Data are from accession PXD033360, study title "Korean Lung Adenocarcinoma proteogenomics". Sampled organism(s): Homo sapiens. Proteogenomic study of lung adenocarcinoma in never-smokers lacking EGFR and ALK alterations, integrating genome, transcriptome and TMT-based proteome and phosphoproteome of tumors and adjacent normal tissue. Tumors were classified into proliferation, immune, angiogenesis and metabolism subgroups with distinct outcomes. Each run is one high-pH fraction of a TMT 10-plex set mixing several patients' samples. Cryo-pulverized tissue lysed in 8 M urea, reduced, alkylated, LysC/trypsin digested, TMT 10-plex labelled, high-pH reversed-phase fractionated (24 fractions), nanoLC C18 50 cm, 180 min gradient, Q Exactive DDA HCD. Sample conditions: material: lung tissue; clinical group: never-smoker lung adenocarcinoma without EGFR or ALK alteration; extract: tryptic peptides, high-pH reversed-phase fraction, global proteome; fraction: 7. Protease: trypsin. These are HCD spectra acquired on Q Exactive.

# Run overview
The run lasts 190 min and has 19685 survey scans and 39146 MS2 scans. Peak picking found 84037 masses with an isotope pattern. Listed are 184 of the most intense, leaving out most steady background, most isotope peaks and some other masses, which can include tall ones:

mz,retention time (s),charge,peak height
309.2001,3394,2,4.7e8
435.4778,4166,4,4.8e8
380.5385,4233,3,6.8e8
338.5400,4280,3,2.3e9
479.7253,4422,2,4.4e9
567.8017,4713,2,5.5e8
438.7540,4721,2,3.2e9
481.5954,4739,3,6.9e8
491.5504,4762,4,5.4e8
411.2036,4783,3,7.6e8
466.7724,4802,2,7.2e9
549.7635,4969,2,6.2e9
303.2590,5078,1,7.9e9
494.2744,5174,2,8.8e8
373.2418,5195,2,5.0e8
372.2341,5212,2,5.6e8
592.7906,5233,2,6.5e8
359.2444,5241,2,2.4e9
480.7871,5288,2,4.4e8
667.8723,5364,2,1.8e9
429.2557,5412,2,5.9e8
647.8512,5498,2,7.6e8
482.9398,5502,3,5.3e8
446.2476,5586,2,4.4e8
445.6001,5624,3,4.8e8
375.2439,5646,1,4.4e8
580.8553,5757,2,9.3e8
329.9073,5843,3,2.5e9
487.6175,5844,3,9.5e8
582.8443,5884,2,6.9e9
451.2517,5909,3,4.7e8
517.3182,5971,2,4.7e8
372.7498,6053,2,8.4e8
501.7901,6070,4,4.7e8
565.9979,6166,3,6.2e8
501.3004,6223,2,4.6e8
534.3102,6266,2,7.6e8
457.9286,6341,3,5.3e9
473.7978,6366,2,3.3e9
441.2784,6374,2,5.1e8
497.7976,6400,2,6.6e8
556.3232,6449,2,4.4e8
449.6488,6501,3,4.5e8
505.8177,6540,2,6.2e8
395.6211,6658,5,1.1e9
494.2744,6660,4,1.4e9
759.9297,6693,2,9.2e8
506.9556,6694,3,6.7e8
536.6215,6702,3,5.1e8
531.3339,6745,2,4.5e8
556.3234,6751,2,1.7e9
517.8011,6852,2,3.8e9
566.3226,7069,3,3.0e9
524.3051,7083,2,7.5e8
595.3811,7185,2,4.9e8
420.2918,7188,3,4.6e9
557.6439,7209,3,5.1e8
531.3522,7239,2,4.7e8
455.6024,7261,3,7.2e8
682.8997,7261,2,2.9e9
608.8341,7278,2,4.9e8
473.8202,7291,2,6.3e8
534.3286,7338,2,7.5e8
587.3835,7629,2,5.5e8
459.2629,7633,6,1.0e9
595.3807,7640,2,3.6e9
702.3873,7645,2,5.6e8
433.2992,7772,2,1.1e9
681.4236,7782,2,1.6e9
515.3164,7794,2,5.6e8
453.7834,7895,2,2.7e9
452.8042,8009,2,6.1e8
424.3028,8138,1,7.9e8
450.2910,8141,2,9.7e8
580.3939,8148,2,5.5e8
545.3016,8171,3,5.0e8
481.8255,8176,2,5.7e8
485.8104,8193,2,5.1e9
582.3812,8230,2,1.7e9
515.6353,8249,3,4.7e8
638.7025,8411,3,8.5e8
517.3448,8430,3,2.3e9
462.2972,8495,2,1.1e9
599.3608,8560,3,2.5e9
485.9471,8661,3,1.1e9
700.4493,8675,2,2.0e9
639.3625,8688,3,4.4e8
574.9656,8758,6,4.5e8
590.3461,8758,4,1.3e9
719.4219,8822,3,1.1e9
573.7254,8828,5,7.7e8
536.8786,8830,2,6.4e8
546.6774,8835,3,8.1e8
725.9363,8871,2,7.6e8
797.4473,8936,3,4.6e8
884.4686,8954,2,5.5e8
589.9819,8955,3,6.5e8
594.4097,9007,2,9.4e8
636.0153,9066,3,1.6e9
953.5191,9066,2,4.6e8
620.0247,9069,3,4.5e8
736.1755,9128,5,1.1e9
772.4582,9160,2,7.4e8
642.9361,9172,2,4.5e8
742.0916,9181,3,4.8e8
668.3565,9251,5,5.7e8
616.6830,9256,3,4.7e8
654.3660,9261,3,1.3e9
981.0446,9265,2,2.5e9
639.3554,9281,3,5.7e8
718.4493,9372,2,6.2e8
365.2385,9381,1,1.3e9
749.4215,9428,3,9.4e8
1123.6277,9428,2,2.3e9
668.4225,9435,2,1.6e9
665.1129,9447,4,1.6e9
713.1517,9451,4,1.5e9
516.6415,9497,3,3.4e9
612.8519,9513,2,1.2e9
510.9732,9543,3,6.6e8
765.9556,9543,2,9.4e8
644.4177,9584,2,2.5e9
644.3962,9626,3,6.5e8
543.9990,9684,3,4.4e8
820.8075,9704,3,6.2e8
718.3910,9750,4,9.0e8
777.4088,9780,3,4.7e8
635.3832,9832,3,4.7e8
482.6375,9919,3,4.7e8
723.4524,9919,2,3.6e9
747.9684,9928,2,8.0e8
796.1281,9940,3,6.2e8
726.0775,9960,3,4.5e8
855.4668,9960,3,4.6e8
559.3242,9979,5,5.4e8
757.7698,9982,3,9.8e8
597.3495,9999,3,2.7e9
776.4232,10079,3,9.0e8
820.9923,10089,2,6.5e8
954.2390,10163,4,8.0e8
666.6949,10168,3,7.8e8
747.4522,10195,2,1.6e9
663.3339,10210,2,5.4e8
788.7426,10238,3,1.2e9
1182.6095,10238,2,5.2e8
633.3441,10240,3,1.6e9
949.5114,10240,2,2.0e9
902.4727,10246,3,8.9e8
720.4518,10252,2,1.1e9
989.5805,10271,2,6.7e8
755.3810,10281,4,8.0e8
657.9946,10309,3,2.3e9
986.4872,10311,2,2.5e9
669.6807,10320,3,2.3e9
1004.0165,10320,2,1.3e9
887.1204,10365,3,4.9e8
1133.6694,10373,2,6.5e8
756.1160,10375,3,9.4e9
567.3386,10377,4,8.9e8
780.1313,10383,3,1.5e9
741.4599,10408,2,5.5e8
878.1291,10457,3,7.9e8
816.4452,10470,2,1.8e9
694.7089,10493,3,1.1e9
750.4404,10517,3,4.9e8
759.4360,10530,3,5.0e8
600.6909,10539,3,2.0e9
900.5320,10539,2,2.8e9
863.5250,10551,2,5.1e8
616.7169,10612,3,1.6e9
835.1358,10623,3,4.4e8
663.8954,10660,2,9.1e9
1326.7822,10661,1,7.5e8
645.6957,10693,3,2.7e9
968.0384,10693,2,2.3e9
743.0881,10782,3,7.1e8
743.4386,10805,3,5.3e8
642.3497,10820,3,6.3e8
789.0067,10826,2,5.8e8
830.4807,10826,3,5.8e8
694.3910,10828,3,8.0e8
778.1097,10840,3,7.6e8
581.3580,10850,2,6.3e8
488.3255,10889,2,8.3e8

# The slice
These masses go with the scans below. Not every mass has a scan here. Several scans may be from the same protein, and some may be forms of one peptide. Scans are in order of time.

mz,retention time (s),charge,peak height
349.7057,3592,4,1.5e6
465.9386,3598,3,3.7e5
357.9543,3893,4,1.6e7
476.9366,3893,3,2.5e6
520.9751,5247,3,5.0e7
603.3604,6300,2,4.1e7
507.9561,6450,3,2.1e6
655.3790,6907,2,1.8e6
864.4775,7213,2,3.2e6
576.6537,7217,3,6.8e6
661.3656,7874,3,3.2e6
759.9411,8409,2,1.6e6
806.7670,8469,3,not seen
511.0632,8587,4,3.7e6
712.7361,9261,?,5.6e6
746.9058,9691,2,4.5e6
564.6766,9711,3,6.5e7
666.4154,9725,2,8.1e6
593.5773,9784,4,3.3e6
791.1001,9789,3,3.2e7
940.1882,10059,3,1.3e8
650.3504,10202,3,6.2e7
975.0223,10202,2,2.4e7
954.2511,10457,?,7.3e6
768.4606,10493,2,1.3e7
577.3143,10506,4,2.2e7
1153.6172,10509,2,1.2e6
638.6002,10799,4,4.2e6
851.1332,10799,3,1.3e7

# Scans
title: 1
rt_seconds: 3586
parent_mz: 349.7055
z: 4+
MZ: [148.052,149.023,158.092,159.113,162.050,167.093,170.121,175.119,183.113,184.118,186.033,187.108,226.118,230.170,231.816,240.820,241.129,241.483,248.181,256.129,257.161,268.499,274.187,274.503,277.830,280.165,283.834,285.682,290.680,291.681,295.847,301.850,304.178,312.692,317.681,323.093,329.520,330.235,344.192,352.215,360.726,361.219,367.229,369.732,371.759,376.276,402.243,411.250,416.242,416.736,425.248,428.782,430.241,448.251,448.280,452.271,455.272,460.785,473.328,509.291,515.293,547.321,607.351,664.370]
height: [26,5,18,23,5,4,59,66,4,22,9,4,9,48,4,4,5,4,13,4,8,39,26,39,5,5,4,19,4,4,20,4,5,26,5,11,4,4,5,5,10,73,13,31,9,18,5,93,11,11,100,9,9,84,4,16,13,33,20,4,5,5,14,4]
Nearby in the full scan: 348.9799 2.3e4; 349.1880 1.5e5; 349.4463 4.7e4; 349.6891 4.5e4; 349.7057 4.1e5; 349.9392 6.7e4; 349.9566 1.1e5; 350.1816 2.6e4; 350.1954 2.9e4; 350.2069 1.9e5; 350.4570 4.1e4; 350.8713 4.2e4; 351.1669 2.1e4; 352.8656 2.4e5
Fragment ions: 175.12 y1, 274.19 y2, 361.22 y3, 448.25 y4, 547.32 y5, 515.29 y9^2, 367.23 b1, 184.12 b1^2, 312.69 b3^2, 425.25 b5^2, 283.83 b5^3, 158.09 y1-NH3, 257.16 y2-NH3, 344.19 y3-NH3, 430.24 y4-H2O, 607.35 b3-NH3, 304.18 b3-NH3^2, 352.22 b4-H2O^2, 416.24 b5-H2O^2, 416.74 b5-NH3^2, 509.29 b7-H2O^2, 159.11 int. VS-CO, 187.11 int. VS, 226.12 int. PQ, 230.17 intact tag
Best candidate: [TMT6plex]-HTRPQVSSVR - secure
Source protein: Thymidine kinase 2, mitochondrial (TK2, O00142)

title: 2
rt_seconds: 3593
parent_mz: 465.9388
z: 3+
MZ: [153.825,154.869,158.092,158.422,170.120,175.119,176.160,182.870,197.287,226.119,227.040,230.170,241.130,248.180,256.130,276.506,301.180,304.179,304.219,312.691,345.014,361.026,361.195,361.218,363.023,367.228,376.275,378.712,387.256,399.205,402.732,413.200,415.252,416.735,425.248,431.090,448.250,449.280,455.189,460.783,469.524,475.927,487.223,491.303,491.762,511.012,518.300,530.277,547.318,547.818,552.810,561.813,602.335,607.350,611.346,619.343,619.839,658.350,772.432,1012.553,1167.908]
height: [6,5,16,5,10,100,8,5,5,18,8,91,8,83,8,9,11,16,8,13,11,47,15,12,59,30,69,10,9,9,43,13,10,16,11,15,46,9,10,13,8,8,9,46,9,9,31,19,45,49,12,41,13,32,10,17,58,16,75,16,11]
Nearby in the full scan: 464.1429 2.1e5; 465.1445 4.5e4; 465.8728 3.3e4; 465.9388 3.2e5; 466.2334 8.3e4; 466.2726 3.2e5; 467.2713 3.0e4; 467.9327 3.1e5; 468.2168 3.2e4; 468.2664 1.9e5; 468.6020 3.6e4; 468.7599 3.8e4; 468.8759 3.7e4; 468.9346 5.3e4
The same neutral mass as scan 1, in a different charge state and at about the same time. The peaks in common include scan 1's b1, b3^2, b5^2, y1, y3, y4 and y5.
Fragment ions: 175.12 y1, 361.22 y3, 448.25 y4, 547.32 y5, 772.43 y7, 367.23 b1, 312.69 b3^2, 425.25 b5^2, 518.30 b7^2, 561.81 b8^2, 611.35 b9^2, 158.09 y1-NH3, 658.35 y6-NH3, 1012.55 y9-NH3, 607.35 b3-NH3, 304.18 b3-NH3^2, 416.74 b5-NH3^2, 552.81 b8-H2O^2, 230.17 intact tag
Best candidate: [TMT6plex]-HTRPQVSSVR - secure
Source protein: Thymidine kinase 2, mitochondrial (TK2, O00142)

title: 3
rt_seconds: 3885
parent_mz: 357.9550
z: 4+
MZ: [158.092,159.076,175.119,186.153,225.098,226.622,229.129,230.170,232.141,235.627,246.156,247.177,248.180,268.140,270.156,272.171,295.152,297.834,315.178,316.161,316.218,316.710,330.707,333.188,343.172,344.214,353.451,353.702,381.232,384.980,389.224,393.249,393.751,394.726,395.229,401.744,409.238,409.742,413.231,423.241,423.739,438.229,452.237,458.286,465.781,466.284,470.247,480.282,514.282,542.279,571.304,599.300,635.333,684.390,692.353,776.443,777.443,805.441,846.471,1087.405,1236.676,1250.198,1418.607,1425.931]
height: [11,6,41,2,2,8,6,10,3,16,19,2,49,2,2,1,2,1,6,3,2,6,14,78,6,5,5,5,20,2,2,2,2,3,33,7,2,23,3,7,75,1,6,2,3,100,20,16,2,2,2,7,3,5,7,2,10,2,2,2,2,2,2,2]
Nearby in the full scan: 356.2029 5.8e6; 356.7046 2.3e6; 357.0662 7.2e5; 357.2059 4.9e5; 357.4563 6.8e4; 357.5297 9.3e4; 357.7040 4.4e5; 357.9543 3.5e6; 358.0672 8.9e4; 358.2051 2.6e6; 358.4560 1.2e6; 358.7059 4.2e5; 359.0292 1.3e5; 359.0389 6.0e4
Fragment ions: 175.12 y1, 246.16 y2, 333.19 y3, 470.25 y4, 235.63 y4^2, 846.47 b5, 423.74 b5^2, 480.28 b6^2, 158.09 y1-NH3, 229.13 y2-NH3, 315.18 y3-H2O, 316.16 y3-NH3, 452.24 y4-H2O, 226.62 y4-H2O^2, 1236.68 b9-H2O, 353.45 prec-H2O^4, 353.70 prec-NH3^4, 159.08 int. SA, 225.10 int. HS, 230.17 intact tag
Best candidate: [TMT6plex]-LMERSIHSAR - probable
Source protein: Thymidine kinase 2, mitochondrial (TK2, O00142)

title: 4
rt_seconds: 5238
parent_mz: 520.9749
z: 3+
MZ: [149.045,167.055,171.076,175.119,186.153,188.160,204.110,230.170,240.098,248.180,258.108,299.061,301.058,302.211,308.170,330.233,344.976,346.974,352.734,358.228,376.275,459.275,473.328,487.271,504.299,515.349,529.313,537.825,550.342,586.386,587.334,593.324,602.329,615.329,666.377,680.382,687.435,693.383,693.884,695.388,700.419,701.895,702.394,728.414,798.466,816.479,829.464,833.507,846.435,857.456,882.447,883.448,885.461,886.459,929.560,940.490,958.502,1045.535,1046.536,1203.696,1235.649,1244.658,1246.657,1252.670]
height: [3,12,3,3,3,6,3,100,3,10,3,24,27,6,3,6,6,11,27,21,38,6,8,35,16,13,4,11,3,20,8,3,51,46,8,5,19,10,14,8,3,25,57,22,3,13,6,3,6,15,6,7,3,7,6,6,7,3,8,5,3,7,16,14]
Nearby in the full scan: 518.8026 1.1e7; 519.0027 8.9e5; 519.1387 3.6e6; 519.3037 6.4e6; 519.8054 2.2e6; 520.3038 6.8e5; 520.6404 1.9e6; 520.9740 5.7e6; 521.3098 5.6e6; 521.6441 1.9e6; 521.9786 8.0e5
Fragment ions: 376.28 y1, 302.21 y3^2, 352.73 y4^2, 833.51 y5, 537.83 y7^2, 1203.70 y8, 358.23 b1, 487.27 b2, 615.33 b3, 728.41 b4, 857.46 b5, 958.50 b6, 593.32 b8^2, 515.35 y2-NH3, 586.39 y3-NH3, 687.44 y4-NH3, 816.48 y5-NH3, 929.56 y6-NH3, 529.31 y7-NH3^2, 940.49 b6-H2O, 330.23 a1, 459.28 a2, 587.33 a3, 700.42 a4, 829.46 a5, 230.17 intact tag
Best candidate: [TMT6plex]-QEQLETARK[TMT6plex] - secure
Source protein: Glycerol-3-phosphate dehydrogenase, mitochondrial (GPD2, P43304)

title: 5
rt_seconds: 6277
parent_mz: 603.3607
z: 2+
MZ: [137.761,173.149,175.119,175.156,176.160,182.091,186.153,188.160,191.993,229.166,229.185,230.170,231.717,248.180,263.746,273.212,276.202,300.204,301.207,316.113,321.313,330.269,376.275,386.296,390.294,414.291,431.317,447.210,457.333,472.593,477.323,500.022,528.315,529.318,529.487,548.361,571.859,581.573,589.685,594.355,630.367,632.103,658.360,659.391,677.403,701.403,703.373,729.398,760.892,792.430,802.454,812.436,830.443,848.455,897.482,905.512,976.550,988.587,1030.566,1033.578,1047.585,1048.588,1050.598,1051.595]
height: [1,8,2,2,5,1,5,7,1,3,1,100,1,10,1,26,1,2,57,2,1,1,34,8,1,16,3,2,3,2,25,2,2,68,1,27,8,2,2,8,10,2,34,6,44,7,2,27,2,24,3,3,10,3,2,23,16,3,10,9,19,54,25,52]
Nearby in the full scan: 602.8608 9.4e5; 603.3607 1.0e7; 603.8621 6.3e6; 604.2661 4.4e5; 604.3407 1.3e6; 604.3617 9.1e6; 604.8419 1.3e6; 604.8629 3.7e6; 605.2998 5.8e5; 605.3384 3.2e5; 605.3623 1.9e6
Fragment ions: 376.28 y1, 477.32 y2, 548.36 y3, 677.40 y4, 792.43 y5, 905.51 y6, 301.21 b1, 414.29 b2, 529.32 b3, 658.36 b4, 729.40 b5, 830.44 b6, 659.39 y4-H2O, 812.44 b6-H2O, 273.21 a1, 386.30 a2, 630.37 a4, 701.40 a5, 802.45 a6, 594.36 prec-H2O^2, 316.11 int. DEA, 230.17 intact tag
Best candidate: [TMT6plex]-ALDEATK[TMT6plex] - secure
Source protein: Medium-chain specific acyl-CoA dehydrogenase, mitochondrial (ACADM, P11310)

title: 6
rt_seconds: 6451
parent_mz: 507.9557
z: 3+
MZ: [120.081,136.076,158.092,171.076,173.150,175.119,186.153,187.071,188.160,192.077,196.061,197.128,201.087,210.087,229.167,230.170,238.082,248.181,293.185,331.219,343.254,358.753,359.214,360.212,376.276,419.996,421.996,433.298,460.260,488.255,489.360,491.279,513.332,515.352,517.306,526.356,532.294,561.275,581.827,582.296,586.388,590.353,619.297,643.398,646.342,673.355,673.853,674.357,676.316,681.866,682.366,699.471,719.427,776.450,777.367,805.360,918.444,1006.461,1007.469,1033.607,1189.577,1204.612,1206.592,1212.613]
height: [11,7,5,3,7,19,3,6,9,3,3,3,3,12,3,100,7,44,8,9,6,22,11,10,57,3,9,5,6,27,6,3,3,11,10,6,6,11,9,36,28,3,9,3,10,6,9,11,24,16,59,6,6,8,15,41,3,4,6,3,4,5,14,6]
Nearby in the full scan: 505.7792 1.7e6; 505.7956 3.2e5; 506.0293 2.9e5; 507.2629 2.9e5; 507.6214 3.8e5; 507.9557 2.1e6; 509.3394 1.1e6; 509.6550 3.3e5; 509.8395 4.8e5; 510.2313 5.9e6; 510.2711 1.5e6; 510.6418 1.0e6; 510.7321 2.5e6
Fragment ions: 376.28 y1, 358.75 y4^2, 1033.61 y7, 517.31 y7^2, 581.83 y8^2, 359.21 b1, 488.26 b2, 619.30 b3, 676.32 b4, 805.36 b5, 918.44 b6, 515.35 y2-NH3, 586.39 y3-NH3, 699.47 y4-NH3, 331.22 a1, 460.26 a2, 777.37 a5, 230.17 intact tag
Best candidate: [TMT6plex]-EEMGELARK[TMT6plex] with an M+1 precursor - secure
Source protein: Unconventional myosin-XVIIIa (MYO18A, Q92614)

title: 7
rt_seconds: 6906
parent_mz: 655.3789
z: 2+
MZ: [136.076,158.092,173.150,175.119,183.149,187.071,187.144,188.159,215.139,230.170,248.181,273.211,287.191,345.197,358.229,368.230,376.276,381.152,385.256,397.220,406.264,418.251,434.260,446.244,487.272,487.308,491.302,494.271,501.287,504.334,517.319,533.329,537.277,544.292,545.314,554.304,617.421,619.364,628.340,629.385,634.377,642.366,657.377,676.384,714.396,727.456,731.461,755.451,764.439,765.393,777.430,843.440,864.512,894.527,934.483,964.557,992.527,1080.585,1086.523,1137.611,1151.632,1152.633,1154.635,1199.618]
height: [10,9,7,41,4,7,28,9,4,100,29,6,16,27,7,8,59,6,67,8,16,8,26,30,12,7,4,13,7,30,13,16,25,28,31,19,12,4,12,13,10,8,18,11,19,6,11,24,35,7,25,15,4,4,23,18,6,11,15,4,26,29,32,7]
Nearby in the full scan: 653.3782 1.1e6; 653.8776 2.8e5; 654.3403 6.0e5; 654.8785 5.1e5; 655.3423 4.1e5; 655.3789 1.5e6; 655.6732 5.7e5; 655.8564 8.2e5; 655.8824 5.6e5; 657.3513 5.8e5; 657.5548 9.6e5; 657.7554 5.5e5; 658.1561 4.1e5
Fragment ions: 376.28 y1, 491.30 y2, 619.36 y4, 676.38 y5, 777.43 y6, 287.19 b1, 434.26 b2, 533.33 b3, 634.38 b4, 934.48 b8, 545.31 y3-NH3, 406.26 a2, 230.17 intact tag
Best candidate: [TMT6plex]-GFVTGGADK[TMT6plex] - secure
Source protein: WD repeat-containing protein 3 (WDR3, Q9UNX4)

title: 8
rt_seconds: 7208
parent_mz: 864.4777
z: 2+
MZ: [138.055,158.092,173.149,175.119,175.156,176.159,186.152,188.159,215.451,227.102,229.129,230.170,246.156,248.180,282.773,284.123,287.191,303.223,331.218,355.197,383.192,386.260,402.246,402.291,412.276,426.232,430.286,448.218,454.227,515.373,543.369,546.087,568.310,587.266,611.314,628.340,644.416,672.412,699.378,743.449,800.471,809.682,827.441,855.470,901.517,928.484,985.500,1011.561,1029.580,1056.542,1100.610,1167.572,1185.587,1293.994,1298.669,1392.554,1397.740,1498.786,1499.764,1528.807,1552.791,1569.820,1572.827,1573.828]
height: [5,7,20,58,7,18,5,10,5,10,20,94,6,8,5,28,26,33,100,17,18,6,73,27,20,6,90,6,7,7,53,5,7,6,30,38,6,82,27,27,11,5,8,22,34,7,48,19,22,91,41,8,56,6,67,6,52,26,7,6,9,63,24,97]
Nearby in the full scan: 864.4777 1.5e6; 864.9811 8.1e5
Fragment ions: 175.12 y1, 246.16 y2, 402.25 y4, 628.34 y6, 699.38 y7, 827.44 y8, 928.48 y9, 985.50 y10, 1056.54 y11, 1185.59 y12, 1298.67 y13, 1397.74 y14, 331.22 b1, 430.29 b2, 543.37 b3, 672.41 b4, 743.45 b5, 800.47 b6, 901.52 b7, 1029.58 b8, 1100.61 b9, 158.09 y1-NH3, 229.13 y2-NH3, 611.31 y6-NH3, 1167.57 y12-H2O, 412.28 b2-H2O, 1011.56 b8-H2O, 303.22 a1, 402.29 a2, 515.37 a3, 644.42 a4, 855.47 prec-H2O^2, 227.10 int. PE, 284.12 int. PEG, 383.19 int. PEGV, 454.23 int. PEGVA, 230.17 intact tag
Best candidate: [TMT6plex]-TVLEAGTQAPEGVAR - secure
Source protein: CDK5 regulatory subunit-associated protein 3 (CDK5RAP3, Q96JB5)

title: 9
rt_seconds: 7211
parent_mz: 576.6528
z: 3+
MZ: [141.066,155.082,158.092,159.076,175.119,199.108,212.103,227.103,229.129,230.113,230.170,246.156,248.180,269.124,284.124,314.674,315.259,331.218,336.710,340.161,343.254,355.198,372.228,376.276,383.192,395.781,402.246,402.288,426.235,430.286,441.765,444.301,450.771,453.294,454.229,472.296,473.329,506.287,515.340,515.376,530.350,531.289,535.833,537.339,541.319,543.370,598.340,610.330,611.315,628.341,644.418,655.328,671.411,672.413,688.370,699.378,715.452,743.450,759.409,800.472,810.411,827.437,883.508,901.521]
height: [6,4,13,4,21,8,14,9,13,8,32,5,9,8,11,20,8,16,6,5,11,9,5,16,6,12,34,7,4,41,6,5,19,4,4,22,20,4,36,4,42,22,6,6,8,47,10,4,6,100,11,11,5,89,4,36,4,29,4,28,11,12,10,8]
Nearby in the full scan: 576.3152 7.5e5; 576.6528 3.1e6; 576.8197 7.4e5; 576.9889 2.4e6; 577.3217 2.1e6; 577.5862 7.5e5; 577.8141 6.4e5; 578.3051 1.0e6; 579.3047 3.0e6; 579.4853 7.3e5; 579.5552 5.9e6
Same neutral mass as scan 8, at another charge and at about the same time. Recurring here: that scan's b6, b7, y1, y2, y4, y6, y7 and y8.
Fragment ions: 175.12 y1, 246.16 y2, 402.25 y4, 531.29 y5, 628.34 y6, 314.67 y6^2, 699.38 y7, 827.44 y8, 331.22 b1, 430.29 b2, 543.37 b3, 672.41 b4, 743.45 b5, 800.47 b6, 901.52 b7, 158.09 y1-NH3, 229.13 y2-NH3, 610.33 y6-H2O, 611.32 y6-NH3, 810.41 y8-NH3, 883.51 b7-H2O, 402.29 a2, 515.38 a3, 644.42 a4, 715.45 a5, 141.07 int. GT-H2O, 159.08 int. GT, 199.11 int. PE-CO, 212.10 int. TQ-H2O, 227.10 int. PE, 230.11 int. TQ, 284.12 int. PEG, 383.19 int. PEGV, 454.23 int. PEGVA, 230.17 intact tag
Best candidate: [TMT6plex]-TVLEAGTQAPEGVAR - secure
Source protein: CDK5 regulatory subunit-associated protein 3 (CDK5RAP3, Q96JB5)

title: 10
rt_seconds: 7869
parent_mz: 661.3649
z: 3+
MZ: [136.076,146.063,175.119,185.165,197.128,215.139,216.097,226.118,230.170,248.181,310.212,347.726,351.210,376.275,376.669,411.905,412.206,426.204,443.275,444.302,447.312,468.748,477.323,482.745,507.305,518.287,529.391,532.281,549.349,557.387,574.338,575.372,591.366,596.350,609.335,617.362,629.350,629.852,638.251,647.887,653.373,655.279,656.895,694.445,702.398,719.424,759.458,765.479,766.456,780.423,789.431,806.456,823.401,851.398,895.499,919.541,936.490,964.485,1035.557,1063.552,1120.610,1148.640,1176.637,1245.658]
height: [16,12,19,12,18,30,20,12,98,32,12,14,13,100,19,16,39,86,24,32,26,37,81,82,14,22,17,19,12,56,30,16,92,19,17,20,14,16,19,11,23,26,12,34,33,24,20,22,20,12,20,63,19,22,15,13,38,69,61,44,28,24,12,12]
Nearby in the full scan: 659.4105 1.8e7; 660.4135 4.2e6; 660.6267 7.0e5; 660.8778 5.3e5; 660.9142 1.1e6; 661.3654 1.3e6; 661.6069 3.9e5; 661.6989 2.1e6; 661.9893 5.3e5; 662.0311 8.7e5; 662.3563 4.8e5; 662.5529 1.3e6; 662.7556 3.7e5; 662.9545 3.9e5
Fragment ions: 376.28 y1, 477.32 y2, 591.37 y3, 719.42 y4, 806.46 y5, 919.54 y6, 655.28 b5, 376.67 b6^2, 851.40 b7, 426.20 b7^2, 964.49 b8, 482.75 b8^2, 1063.55 b9, 532.28 b9^2, 1176.64 b10, 574.34 y3-NH3, 702.40 y4-NH3, 351.21 y4-H2O^2, 789.43 y5-NH3, 638.25 b5-NH3, 1245.66 b11-H2O, 146.06 a1, 823.40 a7, 936.49 a8, 1035.56 a9, 1148.64 a10, 197.13 int. PV, 216.10 int. SQ, 310.21 int. PVL, 230.17 intact tag
Best candidate: [Acetyl]-MMGHRPVLVLSQNTK[TMT6plex] - secure
Source protein: T-complex protein 1 subunit gamma (CCT3, P49368)

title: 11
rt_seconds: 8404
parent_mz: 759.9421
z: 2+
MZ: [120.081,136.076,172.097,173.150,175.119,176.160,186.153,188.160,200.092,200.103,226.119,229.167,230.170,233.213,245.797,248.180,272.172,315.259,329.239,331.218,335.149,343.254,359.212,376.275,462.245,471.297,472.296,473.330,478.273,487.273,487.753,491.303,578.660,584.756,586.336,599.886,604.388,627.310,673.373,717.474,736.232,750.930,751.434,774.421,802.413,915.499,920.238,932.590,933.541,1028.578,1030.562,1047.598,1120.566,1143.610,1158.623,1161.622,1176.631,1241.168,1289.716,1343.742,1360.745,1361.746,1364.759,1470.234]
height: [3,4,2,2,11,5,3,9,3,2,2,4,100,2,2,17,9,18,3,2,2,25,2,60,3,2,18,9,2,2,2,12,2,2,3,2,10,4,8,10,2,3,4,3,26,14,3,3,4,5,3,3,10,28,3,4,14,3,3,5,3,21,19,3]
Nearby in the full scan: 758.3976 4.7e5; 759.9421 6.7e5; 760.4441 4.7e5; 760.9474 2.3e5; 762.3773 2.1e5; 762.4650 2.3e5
Fragment ions: 376.28 y1, 491.30 y2, 604.39 y3, 717.47 y4, 933.54 y6, 1047.60 y7, 1176.63 y8, 343.25 b1, 472.30 b2, 586.34 b3, 673.37 b4, 802.41 b5, 915.50 b6, 1028.58 b7, 1143.61 b8, 1030.56 y7-NH3, 1158.62 y8-H2O, 315.26 a1, 774.42 a5, 750.93 prec-H2O^2, 751.43 prec-NH3^2, 230.17 intact tag
Best candidate: [TMT6plex]-IENSELLDK[TMT6plex] - secure
Source protein: Zinc finger CCCH-type antiviral protein 1 (ZC3HAV1, Q7Z2W4)

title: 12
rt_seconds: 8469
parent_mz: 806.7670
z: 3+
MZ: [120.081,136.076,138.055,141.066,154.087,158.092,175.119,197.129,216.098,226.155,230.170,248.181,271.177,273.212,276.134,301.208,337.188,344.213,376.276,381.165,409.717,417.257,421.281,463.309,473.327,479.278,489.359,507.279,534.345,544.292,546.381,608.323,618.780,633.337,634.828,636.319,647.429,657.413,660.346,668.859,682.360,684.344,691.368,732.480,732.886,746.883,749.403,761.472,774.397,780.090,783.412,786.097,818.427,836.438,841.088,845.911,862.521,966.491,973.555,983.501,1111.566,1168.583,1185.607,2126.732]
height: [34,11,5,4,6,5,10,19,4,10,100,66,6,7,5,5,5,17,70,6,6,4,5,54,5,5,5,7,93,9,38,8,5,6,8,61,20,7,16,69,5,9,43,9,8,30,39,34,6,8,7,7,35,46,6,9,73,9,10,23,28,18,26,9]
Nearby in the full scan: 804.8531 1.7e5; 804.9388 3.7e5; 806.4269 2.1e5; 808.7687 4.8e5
Fragment ions: 376.28 y1, 463.31 y2, 534.35 y3, 647.43 y4, 761.47 y5, 862.52 y6, 344.21 b1, 507.28 b2, 636.32 b3, 749.40 b4, 836.44 b5, 983.50 b6, 1111.57 b7, 1168.58 b8, 973.56 y7-NH3, 783.41 y12-NH3^2, 818.43 b5-H2O, 479.28 a2, 608.32 a3, 216.10 int. TN, 276.13 int. FQ, 120.08 imm(F), 136.08 imm(Y), 230.17 intact tag
Best candidate: [TMT6plex]-NYELSFQGM[Oxidation]IQTNIASK[TMT6plex] - probable
Source protein: Zinc finger CCCH-type antiviral protein 1 (ZC3HAV1, Q7Z2W4)

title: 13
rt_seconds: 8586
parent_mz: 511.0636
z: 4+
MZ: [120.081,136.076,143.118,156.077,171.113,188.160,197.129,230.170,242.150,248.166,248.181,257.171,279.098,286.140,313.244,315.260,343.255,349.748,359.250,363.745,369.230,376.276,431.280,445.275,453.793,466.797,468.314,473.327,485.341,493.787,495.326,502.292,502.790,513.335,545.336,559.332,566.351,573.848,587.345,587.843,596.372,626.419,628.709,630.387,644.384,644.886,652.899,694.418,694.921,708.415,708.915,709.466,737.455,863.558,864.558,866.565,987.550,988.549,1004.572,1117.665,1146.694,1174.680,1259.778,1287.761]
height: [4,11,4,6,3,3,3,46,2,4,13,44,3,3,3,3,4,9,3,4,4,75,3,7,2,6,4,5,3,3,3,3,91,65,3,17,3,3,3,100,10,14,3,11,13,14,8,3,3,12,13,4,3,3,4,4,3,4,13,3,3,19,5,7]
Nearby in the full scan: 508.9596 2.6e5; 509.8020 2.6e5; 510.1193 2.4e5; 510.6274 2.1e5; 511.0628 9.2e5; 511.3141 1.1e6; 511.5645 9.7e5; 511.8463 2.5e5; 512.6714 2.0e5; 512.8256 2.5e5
Fragment ions: 376.28 y1, 513.34 y2, 257.17 y2^2, 626.42 y3, 485.34 b2, 363.75 b4^2, 445.28 b5^2, 1004.57 b6, 502.79 b6^2, 1117.67 b7, 559.33 b7^2, 1174.68 b8, 587.84 b8^2, 1287.76 b9, 644.38 b9^2, 708.42 b10^2, 359.25 y1-NH3, 495.33 y2-H2O, 737.46 y4-NH3, 369.23 y4-NH3^2, 468.31 b2-NH3, 596.37 b3-NH3, 987.55 b6-NH3, 493.79 b6-H2O^2, 143.12 int. LG-CO, 171.11 int. LG, 242.15 int. QL, 279.10 int. YD, 286.14 int. DLG, 136.08 imm(Y), 230.17 intact tag, 644.89 b9^2 isotope, 708.92 b10^2 isotope
Best candidate: [TMT6plex]-RVQLYDLGLQIHK[TMT6plex] - secure
Source protein: Lipopolysaccharide-binding protein (LBP, P18428)

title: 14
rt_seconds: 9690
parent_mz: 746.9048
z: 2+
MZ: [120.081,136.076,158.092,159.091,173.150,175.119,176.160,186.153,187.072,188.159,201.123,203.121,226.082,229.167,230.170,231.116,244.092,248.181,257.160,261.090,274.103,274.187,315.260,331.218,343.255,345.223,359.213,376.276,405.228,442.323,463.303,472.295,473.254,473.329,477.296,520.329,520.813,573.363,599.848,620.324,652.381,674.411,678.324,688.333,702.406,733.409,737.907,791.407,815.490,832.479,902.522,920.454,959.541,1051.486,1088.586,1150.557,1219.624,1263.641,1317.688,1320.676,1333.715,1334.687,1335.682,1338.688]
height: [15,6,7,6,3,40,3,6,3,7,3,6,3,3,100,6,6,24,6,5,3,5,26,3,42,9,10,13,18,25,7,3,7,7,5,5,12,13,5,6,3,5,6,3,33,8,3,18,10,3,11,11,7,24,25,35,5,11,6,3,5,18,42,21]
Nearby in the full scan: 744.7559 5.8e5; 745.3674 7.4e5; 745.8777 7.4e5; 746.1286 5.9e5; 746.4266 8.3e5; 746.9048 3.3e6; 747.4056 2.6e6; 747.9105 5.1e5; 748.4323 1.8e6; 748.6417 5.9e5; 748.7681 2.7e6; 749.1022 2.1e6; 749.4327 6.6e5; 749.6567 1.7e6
Fragment ions: 175.12 y1, 274.19 y2, 405.23 y3, 678.32 y6, 791.41 y7, 920.45 y8, 1051.49 y9, 1150.56 y10, 343.26 b1, 442.32 b2, 573.36 b3, 702.41 b4, 815.49 b5, 902.52 b6, 959.54 b7, 1088.59 b8, 1219.62 b9, 158.09 y1-NH3, 257.16 y2-NH3, 315.26 a1, 674.41 a4, 737.91 prec-H2O^2, 187.07 int. GE, 201.12 int. LS, 203.12 int. VM-CO, 231.12 int. VM, 261.09 int. ME, 274.10 int. SGE, 230.17 intact tag
Best candidate: [TMT6plex]-LVMELSGEMVR - secure
Source protein: NADH dehydrogenase [ubiquinone] iron-sulfur protein 2, mitochondrial (NDUFS2, O75306)

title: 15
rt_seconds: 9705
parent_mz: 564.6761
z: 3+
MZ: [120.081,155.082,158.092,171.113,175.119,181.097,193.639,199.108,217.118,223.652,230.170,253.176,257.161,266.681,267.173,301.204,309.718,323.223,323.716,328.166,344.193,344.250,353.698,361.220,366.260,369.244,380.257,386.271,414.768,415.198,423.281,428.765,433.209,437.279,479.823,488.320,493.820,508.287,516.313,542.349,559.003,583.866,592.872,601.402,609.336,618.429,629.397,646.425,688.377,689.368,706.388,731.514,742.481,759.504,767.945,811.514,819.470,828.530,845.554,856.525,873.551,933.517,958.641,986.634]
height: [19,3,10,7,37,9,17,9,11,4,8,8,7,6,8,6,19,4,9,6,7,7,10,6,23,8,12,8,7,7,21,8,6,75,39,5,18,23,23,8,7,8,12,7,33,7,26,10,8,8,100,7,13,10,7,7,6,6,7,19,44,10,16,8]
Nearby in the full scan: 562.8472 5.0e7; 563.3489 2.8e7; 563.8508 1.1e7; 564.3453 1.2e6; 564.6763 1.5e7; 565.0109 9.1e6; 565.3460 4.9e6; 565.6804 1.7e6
Fragment ions: 175.12 y1, 361.22 y3, 508.29 y4, 609.34 y5, 706.39 y6, 353.70 y6^2, 819.47 y7, 933.52 y8, 386.27 b1, 193.64 b1^2, 267.17 b2^2, 646.43 b3, 323.72 b3^2, 759.50 b4, 380.26 b4^2, 873.55 b5, 437.28 b5^2, 986.63 b6, 493.82 b6^2, 542.35 b7^2, 592.87 b8^2, 158.09 y1-NH3, 257.16 y2-NH3, 344.19 y3-NH3, 688.38 y6-H2O, 689.37 y6-NH3, 516.31 b2-NH3, 629.40 b3-NH3, 742.48 b4-NH3, 856.53 b5-NH3, 428.77 b5-NH3^2, 583.87 b8-H2O^2, 618.43 a3, 731.51 a4, 845.55 a5, 958.64 a6, 559.00 prec-NH3^3, 171.11 int. PT-CO, 181.10 int. PT-H2O, 199.11 int. PT, 433.21 int. PTFS, 120.08 imm(F), 230.17 intact tag
Best candidate: [TMT6plex]-RFILNLPTFSVR - secure
Source protein: Proteasome subunit beta type-2 (PSMB2, P49721)

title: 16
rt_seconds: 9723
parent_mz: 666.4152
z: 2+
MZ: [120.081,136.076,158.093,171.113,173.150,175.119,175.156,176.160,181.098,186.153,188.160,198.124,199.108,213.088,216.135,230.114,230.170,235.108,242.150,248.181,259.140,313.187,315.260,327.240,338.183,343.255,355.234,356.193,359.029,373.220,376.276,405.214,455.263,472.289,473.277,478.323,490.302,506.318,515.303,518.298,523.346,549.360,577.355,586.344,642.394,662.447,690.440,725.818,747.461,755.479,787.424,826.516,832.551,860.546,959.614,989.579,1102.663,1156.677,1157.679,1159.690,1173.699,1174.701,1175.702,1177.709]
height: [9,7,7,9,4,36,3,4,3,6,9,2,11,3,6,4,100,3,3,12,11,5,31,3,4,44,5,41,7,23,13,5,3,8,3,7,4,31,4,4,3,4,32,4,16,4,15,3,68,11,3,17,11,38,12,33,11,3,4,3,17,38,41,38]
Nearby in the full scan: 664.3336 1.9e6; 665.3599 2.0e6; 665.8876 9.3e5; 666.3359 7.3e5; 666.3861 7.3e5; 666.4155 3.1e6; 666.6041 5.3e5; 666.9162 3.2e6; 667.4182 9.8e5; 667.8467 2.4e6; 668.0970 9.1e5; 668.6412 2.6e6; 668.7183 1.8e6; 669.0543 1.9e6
Fragment ions: 175.12 y1, 373.22 y3, 472.29 y4, 642.39 y6, 755.48 y7, 826.52 y8, 989.58 y9, 343.26 b1, 506.32 b2, 577.36 b3, 690.44 b4, 747.46 b5, 860.55 b6, 959.61 b7, 158.09 y1-NH3, 259.14 y2-NH3, 356.19 y3-NH3, 455.26 y4-NH3, 313.19 y6-NH3^2, 315.26 a1, 478.32 a2, 549.36 a3, 662.45 a4, 832.55 a6, 171.11 int. LG, 181.10 int. PT-H2O, 199.11 int. PT, 235.11 int. YA, 242.15 int. ALG, 355.23 int. ALGL, 405.21 int. YALG, 136.08 imm(Y), 230.17 intact tag
Best candidate: [TMT6plex]-LYALGLVPTR - secure
Source protein: U3 small nucleolar ribonucleoprotein protein IMP3 (IMP3, Q9NV31)

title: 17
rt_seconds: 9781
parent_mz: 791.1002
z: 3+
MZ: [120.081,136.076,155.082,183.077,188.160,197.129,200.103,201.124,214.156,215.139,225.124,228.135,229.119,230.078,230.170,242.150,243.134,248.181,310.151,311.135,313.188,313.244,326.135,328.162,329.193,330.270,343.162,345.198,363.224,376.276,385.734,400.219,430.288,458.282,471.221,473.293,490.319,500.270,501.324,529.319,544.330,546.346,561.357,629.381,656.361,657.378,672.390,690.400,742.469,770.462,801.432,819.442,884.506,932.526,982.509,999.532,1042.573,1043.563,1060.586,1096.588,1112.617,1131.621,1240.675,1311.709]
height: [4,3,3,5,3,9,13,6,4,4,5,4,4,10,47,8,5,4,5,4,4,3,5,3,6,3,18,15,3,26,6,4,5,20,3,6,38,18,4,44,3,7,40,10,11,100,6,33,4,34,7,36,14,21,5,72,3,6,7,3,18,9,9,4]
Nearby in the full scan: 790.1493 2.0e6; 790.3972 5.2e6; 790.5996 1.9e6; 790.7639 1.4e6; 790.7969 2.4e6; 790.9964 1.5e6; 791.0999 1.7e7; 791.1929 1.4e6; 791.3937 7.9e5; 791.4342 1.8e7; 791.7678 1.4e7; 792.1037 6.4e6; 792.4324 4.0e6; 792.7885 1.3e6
Fragment ions: 376.28 y1, 490.32 y2, 561.36 y3, 690.40 y4, 819.44 y5, 932.53 y6, 1060.59 y7, 1131.62 y8, 345.20 b1, 458.28 b2, 529.32 b3, 657.38 b4, 770.46 b5, 884.51 b6, 999.53 b7, 1112.62 b8, 1240.68 b9, 1311.71 b10, 473.29 y2-NH3, 544.33 y3-NH3, 672.39 y4-H2O, 1042.57 y7-H2O, 1043.56 y7-NH3, 982.51 b7-NH3, 430.29 a2, 501.32 a3, 629.38 a4, 742.47 a5, 200.10 int. AQ, 201.12 int. DL-CO, 214.16 int. QI-CO, 215.14 int. LE-CO, 225.12 int. LE-H2O, 228.14 int. IN, 229.12 int. DL, 230.08 int. ND, 242.15 int. QI, 243.13 int. LE, 313.19 int. LAQ, 328.16 int. QAQ, 343.16 int. IND, 471.22 int. QIND, 230.17 intact tag
Best candidate: [TMT6plex]-DLAQINDLQAQLEEANK[TMT6plex] - secure
Source protein: Unconventional myosin-XVIIIa (MYO18A, Q92614)

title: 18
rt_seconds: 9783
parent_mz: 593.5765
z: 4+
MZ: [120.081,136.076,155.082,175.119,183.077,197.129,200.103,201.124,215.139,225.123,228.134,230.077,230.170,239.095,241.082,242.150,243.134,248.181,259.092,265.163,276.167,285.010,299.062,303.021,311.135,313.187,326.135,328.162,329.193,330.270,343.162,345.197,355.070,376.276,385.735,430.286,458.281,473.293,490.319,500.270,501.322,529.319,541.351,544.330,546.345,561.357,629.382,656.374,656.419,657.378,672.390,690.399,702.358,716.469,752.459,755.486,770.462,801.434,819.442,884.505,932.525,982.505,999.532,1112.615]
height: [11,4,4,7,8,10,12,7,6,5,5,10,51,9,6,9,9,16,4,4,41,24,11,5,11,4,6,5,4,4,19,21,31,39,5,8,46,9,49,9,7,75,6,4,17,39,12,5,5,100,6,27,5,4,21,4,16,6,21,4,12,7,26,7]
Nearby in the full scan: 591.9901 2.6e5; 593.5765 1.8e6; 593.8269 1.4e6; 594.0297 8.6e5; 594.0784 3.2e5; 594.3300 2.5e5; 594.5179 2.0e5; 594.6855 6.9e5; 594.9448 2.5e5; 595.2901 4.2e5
The same neutral mass as scan 17, in a different charge state and at about the same time. Recurring here: scan 17's b7, b8, y1, y2, y3, y4, y5 and y6.
Fragment ions: 376.28 y1, 490.32 y2, 561.36 y3, 690.40 y4, 819.44 y5, 932.53 y6, 345.20 b1, 458.28 b2, 529.32 b3, 657.38 b4, 770.46 b5, 884.51 b6, 999.53 b7, 1112.62 b8, 473.29 y2-NH3, 544.33 y3-NH3, 672.39 y4-H2O, 982.51 b7-NH3, 430.29 a2, 501.32 a3, 629.38 a4, 200.10 int. AQ, 215.14 int. LE-CO, 225.12 int. LE-H2O, 228.13 int. IN, 230.08 int. ND, 241.08 int. EE-H2O, 242.15 int. QI, 243.13 int. LE, 259.09 int. EE, 313.19 int. LAQ, 328.16 int. QAQ, 343.16 int. IND, 230.17 intact tag
Best candidate: [TMT6plex]-DLAQINDLQAQLEEANK[TMT6plex] - secure
Source protein: Unconventional myosin-XVIIIa (MYO18A, Q92614)

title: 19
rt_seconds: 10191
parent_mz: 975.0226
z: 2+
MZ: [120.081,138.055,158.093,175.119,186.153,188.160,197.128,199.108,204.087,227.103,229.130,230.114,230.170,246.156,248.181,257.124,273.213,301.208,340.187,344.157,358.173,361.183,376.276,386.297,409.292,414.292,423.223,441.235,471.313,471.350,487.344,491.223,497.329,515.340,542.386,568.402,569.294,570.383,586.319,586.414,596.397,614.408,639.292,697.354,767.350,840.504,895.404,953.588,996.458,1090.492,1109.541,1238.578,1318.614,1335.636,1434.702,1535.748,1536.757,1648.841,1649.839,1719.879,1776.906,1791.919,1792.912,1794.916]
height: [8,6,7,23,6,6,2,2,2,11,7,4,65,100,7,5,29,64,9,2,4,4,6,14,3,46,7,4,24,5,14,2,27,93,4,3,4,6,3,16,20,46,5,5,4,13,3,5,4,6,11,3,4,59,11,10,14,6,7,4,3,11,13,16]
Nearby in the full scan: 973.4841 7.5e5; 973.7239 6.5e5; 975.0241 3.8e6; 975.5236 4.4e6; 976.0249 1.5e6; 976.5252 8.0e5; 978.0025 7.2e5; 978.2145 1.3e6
Fragment ions: 175.12 y1, 246.16 y2, 361.18 y3, 639.29 y5, 767.35 y6, 895.40 y7, 996.46 y8, 1109.54 y9, 1238.58 y10, 1335.64 y11, 1434.70 y12, 1535.75 y13, 1648.84 y14, 301.21 b1, 414.29 b2, 515.34 b3, 614.41 b4, 840.50 b6, 953.59 b7, 158.09 y1-NH3, 229.13 y2-NH3, 344.16 y3-NH3, 491.22 y4-NH3, 1318.61 y11-NH3, 497.33 b3-H2O, 596.40 b4-H2O, 273.21 a1, 386.30 a2, 487.34 a3, 586.41 a4, 197.13 int. VP, 199.11 int. PE-CO, 227.10 int. PE, 230.11 int. TQ, 257.12 int. QQ, 340.19 int. PEL, 358.17 int. TQQ, 441.24 int. PELT, 569.29 int. PELTQ, 697.35 int. PELTQQ, 120.08 imm(F), 230.17 intact tag, 1536.76 y13 isotope, 1649.84 y14 isotope
Best candidate: [TMT6plex]-ALTVPELTQQMFDAR - secure
Source protein: Tubulin beta-6 chain (TUBB6, Q9BUF5)

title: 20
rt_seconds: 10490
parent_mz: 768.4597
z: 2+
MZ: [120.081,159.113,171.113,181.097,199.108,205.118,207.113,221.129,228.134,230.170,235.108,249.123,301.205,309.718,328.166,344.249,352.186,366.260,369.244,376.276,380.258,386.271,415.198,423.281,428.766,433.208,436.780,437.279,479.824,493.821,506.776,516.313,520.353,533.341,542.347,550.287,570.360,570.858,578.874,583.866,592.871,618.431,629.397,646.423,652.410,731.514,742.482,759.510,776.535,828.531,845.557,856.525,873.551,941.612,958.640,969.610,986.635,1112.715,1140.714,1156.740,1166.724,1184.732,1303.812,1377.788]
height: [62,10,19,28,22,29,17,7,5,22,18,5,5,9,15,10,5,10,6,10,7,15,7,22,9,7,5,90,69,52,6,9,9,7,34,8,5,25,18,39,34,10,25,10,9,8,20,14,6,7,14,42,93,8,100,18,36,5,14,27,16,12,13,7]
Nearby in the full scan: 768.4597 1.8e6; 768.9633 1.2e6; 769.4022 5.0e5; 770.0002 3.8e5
Against scan 15, this peptide measures about 156.10 Da lighter. Shared peaks include scan 15's b3, b4, b5, b5^2, b6, b6^2, b7^2 and b8^2. Shifted by that mass: scan 15's y3 to 205.12 (y2 here), y4 to 352.19 (y3 here), y6 to 550.29 (y5 here).
Fragment ions: 205.12 y2, 352.19 y3, 550.29 y5, 386.27 b1, 533.34 b2, 646.42 b3, 759.51 b4, 873.55 b5, 437.28 b5^2, 986.64 b6, 493.82 b6^2, 542.35 b7^2, 1184.73 b8, 592.87 b8^2, 516.31 b2-NH3, 629.40 b3-NH3, 742.48 b4-NH3, 856.53 b5-NH3, 428.77 b5-NH3^2, 969.61 b6-NH3, 1166.72 b8-H2O, 583.87 b8-H2O^2, 618.43 a3, 731.51 a4, 845.56 a5, 958.64 a6, 1156.74 a8, 171.11 int. PT-CO, 181.10 int. PT-H2O, 199.11 int. PT, 207.11 int. FS-CO, 221.13 int. TF-CO, 228.13 int. LN, 235.11 int. FS, 249.12 int. TF, 433.21 int. PTFS, 120.08 imm(F), 230.17 intact tag
Best candidate: [TMT6plex]-RFILNLPTFSV - secure
Source protein: Proteasome subunit beta type-2 (PSMB2, P49721)

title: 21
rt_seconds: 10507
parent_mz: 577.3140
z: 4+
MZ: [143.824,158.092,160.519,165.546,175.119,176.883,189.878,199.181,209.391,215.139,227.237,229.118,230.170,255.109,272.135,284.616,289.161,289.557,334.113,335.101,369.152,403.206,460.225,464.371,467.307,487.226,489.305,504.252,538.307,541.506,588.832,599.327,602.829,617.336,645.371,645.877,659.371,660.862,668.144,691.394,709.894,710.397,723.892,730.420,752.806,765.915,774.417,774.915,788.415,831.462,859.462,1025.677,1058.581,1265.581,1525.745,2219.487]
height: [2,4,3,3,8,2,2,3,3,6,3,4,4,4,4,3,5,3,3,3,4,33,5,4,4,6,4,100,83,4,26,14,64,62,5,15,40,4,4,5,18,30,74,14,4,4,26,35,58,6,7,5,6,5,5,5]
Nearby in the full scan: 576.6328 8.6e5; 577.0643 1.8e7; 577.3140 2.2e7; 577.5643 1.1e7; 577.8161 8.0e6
Fragment ions: 175.12 y1, 289.16 y2, 403.21 y3, 504.25 y4, 617.34 y5, 730.42 y6, 859.46 y7, 691.39 b4, 538.31 b7^2, 602.83 b8^2, 659.37 b9^2, 723.89 b10^2, 788.42 b11^2, 158.09 y1-NH3, 272.14 y2-NH3, 487.23 y4-NH3, 599.33 y5-H2O, 1058.58 b7-NH3, 215.14 int. LT, 229.12 int. LD, 230.17 intact tag
Best candidate: [TMT6plex]-NFSLRLDELEELLTNNR with an M+1 precursor - secure
Source protein: NADH dehydrogenase [ubiquinone] iron-sulfur protein 2, mitochondrial (NDUFS2, O75306)

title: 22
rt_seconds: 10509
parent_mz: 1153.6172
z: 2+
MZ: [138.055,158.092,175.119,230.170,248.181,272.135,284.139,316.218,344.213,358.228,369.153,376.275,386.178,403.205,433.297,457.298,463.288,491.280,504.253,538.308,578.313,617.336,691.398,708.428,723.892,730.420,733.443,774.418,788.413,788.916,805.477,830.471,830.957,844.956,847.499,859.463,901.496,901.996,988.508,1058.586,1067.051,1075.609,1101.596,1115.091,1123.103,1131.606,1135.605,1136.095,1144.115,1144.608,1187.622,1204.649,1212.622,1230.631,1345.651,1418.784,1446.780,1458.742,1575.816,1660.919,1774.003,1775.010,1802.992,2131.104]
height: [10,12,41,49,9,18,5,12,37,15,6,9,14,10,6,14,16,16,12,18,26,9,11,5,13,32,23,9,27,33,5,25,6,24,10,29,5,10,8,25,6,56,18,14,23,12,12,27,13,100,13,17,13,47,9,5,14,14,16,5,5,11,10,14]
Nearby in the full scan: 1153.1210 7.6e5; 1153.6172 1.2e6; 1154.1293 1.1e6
Fragment ions: 175.12 y1, 403.21 y3, 504.25 y4, 617.34 y5, 730.42 y6, 859.46 y7, 988.51 y8, 1101.60 y9, 1230.63 y10, 1345.65 y11, 1458.74 y12, 344.21 b1, 491.28 b2, 578.31 b3, 691.40 b4, 847.50 b5, 1075.61 b7, 1204.65 b8, 1446.78 b10, 723.89 b10^2, 1575.82 b11, 788.41 b11^2, 844.96 b12^2, 901.50 b13^2, 2131.10 b16, 158.09 y1-NH3, 272.14 y2-NH3, 386.18 y3-NH3, 1212.62 y10-H2O, 830.47 b5-NH3, 1058.59 b7-NH3, 1187.62 b8-NH3, 316.22 a1, 463.29 a2, 1418.78 a10, 1144.12 prec-H2O^2, 1144.61 prec-NH3^2, 230.17 intact tag, 788.92 b11^2 isotope, 902.00 b13^2 isotope
Best candidate: [TMT6plex]-NFSLRLDELEELLTNNR with an M+1 precursor - secure
Source protein: NADH dehydrogenase [ubiquinone] iron-sulfur protein 2, mitochondrial (NDUFS2, O75306)

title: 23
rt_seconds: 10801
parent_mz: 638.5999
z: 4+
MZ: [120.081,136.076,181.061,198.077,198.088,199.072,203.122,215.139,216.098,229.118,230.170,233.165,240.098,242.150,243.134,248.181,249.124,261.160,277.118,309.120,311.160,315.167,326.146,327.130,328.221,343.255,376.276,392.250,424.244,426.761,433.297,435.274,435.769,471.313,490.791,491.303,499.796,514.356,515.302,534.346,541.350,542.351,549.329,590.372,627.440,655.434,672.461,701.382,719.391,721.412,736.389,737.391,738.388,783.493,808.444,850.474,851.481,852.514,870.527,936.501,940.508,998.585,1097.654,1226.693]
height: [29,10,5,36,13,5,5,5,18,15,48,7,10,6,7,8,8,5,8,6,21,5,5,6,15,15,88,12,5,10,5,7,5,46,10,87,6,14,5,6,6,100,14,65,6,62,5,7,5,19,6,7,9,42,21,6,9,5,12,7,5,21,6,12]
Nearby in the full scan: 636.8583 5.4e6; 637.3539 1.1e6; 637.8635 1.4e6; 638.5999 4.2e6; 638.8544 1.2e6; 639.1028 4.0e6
Fragment ions: 376.28 y1, 491.30 y2, 590.37 y3, 721.41 y4, 808.44 y5, 936.50 y6, 343.26 b1, 471.31 b2, 542.35 b3, 655.43 b4, 783.49 b5, 870.53 b6, 998.59 b7, 1097.65 b8, 1226.69 b9, 852.51 b6-H2O, 514.36 a3, 627.44 a4, 198.09 int. QS-H2O, 215.14 int. LE-CO, 216.10 int. QS, 229.12 int. VE, 233.17 int. FL-CO, 242.15 int. LQ, 243.13 int. LE, 249.12 int. EF-CO, 261.16 int. FL, 277.12 int. EF, 315.17 int. SQV, 120.08 imm(F), 230.17 intact tag
Best candidate: [TMT6plex]-LQALQSQVEFLEQSMVDK[TMT6plex] - secure
Source protein: Unconventional myosin-XVIIIa (MYO18A, Q92614)

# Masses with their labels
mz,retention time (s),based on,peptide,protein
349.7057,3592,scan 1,[TMT6plex]-HTRPQVSSVR,TK2
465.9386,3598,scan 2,[TMT6plex]-HTRPQVSSVR,TK2
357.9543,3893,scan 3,[TMT6plex]-LMERSIHSAR,TK2
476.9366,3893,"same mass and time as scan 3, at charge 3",[TMT6plex]-LMERSIHSAR,TK2
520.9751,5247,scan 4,[TMT6plex]-QEQLETARK[TMT6plex],GPD2
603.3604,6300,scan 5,[TMT6plex]-ALDEATK[TMT6plex],ACADM
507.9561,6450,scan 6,[TMT6plex]-EEMGELARK[TMT6plex] with an M+1 precursor,MYO18A
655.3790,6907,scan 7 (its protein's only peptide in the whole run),[TMT6plex]-GFVTGGADK[TMT6plex],WDR3 (rests on one peptide)
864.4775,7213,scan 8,[TMT6plex]-TVLEAGTQAPEGVAR,CDK5RAP3
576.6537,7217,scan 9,[TMT6plex]-TVLEAGTQAPEGVAR,CDK5RAP3
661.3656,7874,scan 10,[Acetyl]-MMGHRPVLVLSQNTK[TMT6plex],CCT3
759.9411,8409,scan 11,[TMT6plex]-IENSELLDK[TMT6plex],ZC3HAV1
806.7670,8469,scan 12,[TMT6plex]-NYELSFQGM[Oxidation]IQTNIASK[TMT6plex],ZC3HAV1
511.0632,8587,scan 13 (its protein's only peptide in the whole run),[TMT6plex]-RVQLYDLGLQIHK[TMT6plex],LBP (rests on one peptide)
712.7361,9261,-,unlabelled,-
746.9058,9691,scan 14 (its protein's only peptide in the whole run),[TMT6plex]-LVMELSGEMVR,NDUFS2 (rests on one peptide)
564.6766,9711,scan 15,[TMT6plex]-RFILNLPTFSVR,PSMB2
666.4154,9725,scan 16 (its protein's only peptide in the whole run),[TMT6plex]-LYALGLVPTR,IMP3 (rests on one peptide)
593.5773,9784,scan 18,[TMT6plex]-DLAQINDLQAQLEEANK[TMT6plex],MYO18A
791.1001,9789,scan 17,[TMT6plex]-DLAQINDLQAQLEEANK[TMT6plex],MYO18A
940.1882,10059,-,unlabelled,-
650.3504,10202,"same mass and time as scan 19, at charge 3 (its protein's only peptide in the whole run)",[TMT6plex]-ALTVPELTQQMFDAR,TUBB6 (rests on one peptide)
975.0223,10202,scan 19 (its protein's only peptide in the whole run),[TMT6plex]-ALTVPELTQQMFDAR,TUBB6 (rests on one peptide)
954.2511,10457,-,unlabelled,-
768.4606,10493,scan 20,[TMT6plex]-RFILNLPTFSV,PSMB2
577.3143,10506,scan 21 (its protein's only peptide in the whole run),[TMT6plex]-NFSLRLDELEELLTNNR with an M+1 precursor,NDUFS2 (rests on one peptide)
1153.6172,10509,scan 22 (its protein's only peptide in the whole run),[TMT6plex]-NFSLRLDELEELLTNNR with an M+1 precursor,NDUFS2 (rests on one peptide)
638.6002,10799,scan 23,[TMT6plex]-LQALQSQVEFLEQSMVDK[TMT6plex],MYO18A
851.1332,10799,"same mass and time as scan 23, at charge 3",[TMT6plex]-LQALQSQVEFLEQSMVDK[TMT6plex],MYO18A

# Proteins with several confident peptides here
- Scans 1, 2 and 3: 2 peptides of Thymidine kinase 2, mitochondrial (TK2, O00142). These scans cover residues 121-140 of its 265 residues.
- Scans 6, 17, 18 and 23: 3 peptides of Unconventional myosin-XVIIIa (MYO18A, Q92614). These scans cover residues 1772-1788, 1797-1814 and 1885-1893 of its 2054 residues.
- Scans 11 and 12: 2 peptides of Zinc finger CCCH-type antiviral protein 1 (ZC3HAV1, Q7Z2W4). These scans cover residues 658-674 and 762-770 of its 902 residues.
- Scans 14, 21 and 22: 2 peptides of NADH dehydrogenase [ubiquinone] iron-sulfur protein 2, mitochondrial (NDUFS2, O75306). These scans cover residues 97-107 and 250-266 of its 463 residues.
- Scans 15 and 20: 2 peptides of Proteasome subunit beta type-2 (PSMB2, P49721). These scans cover residues 170-181 of its 201 residues.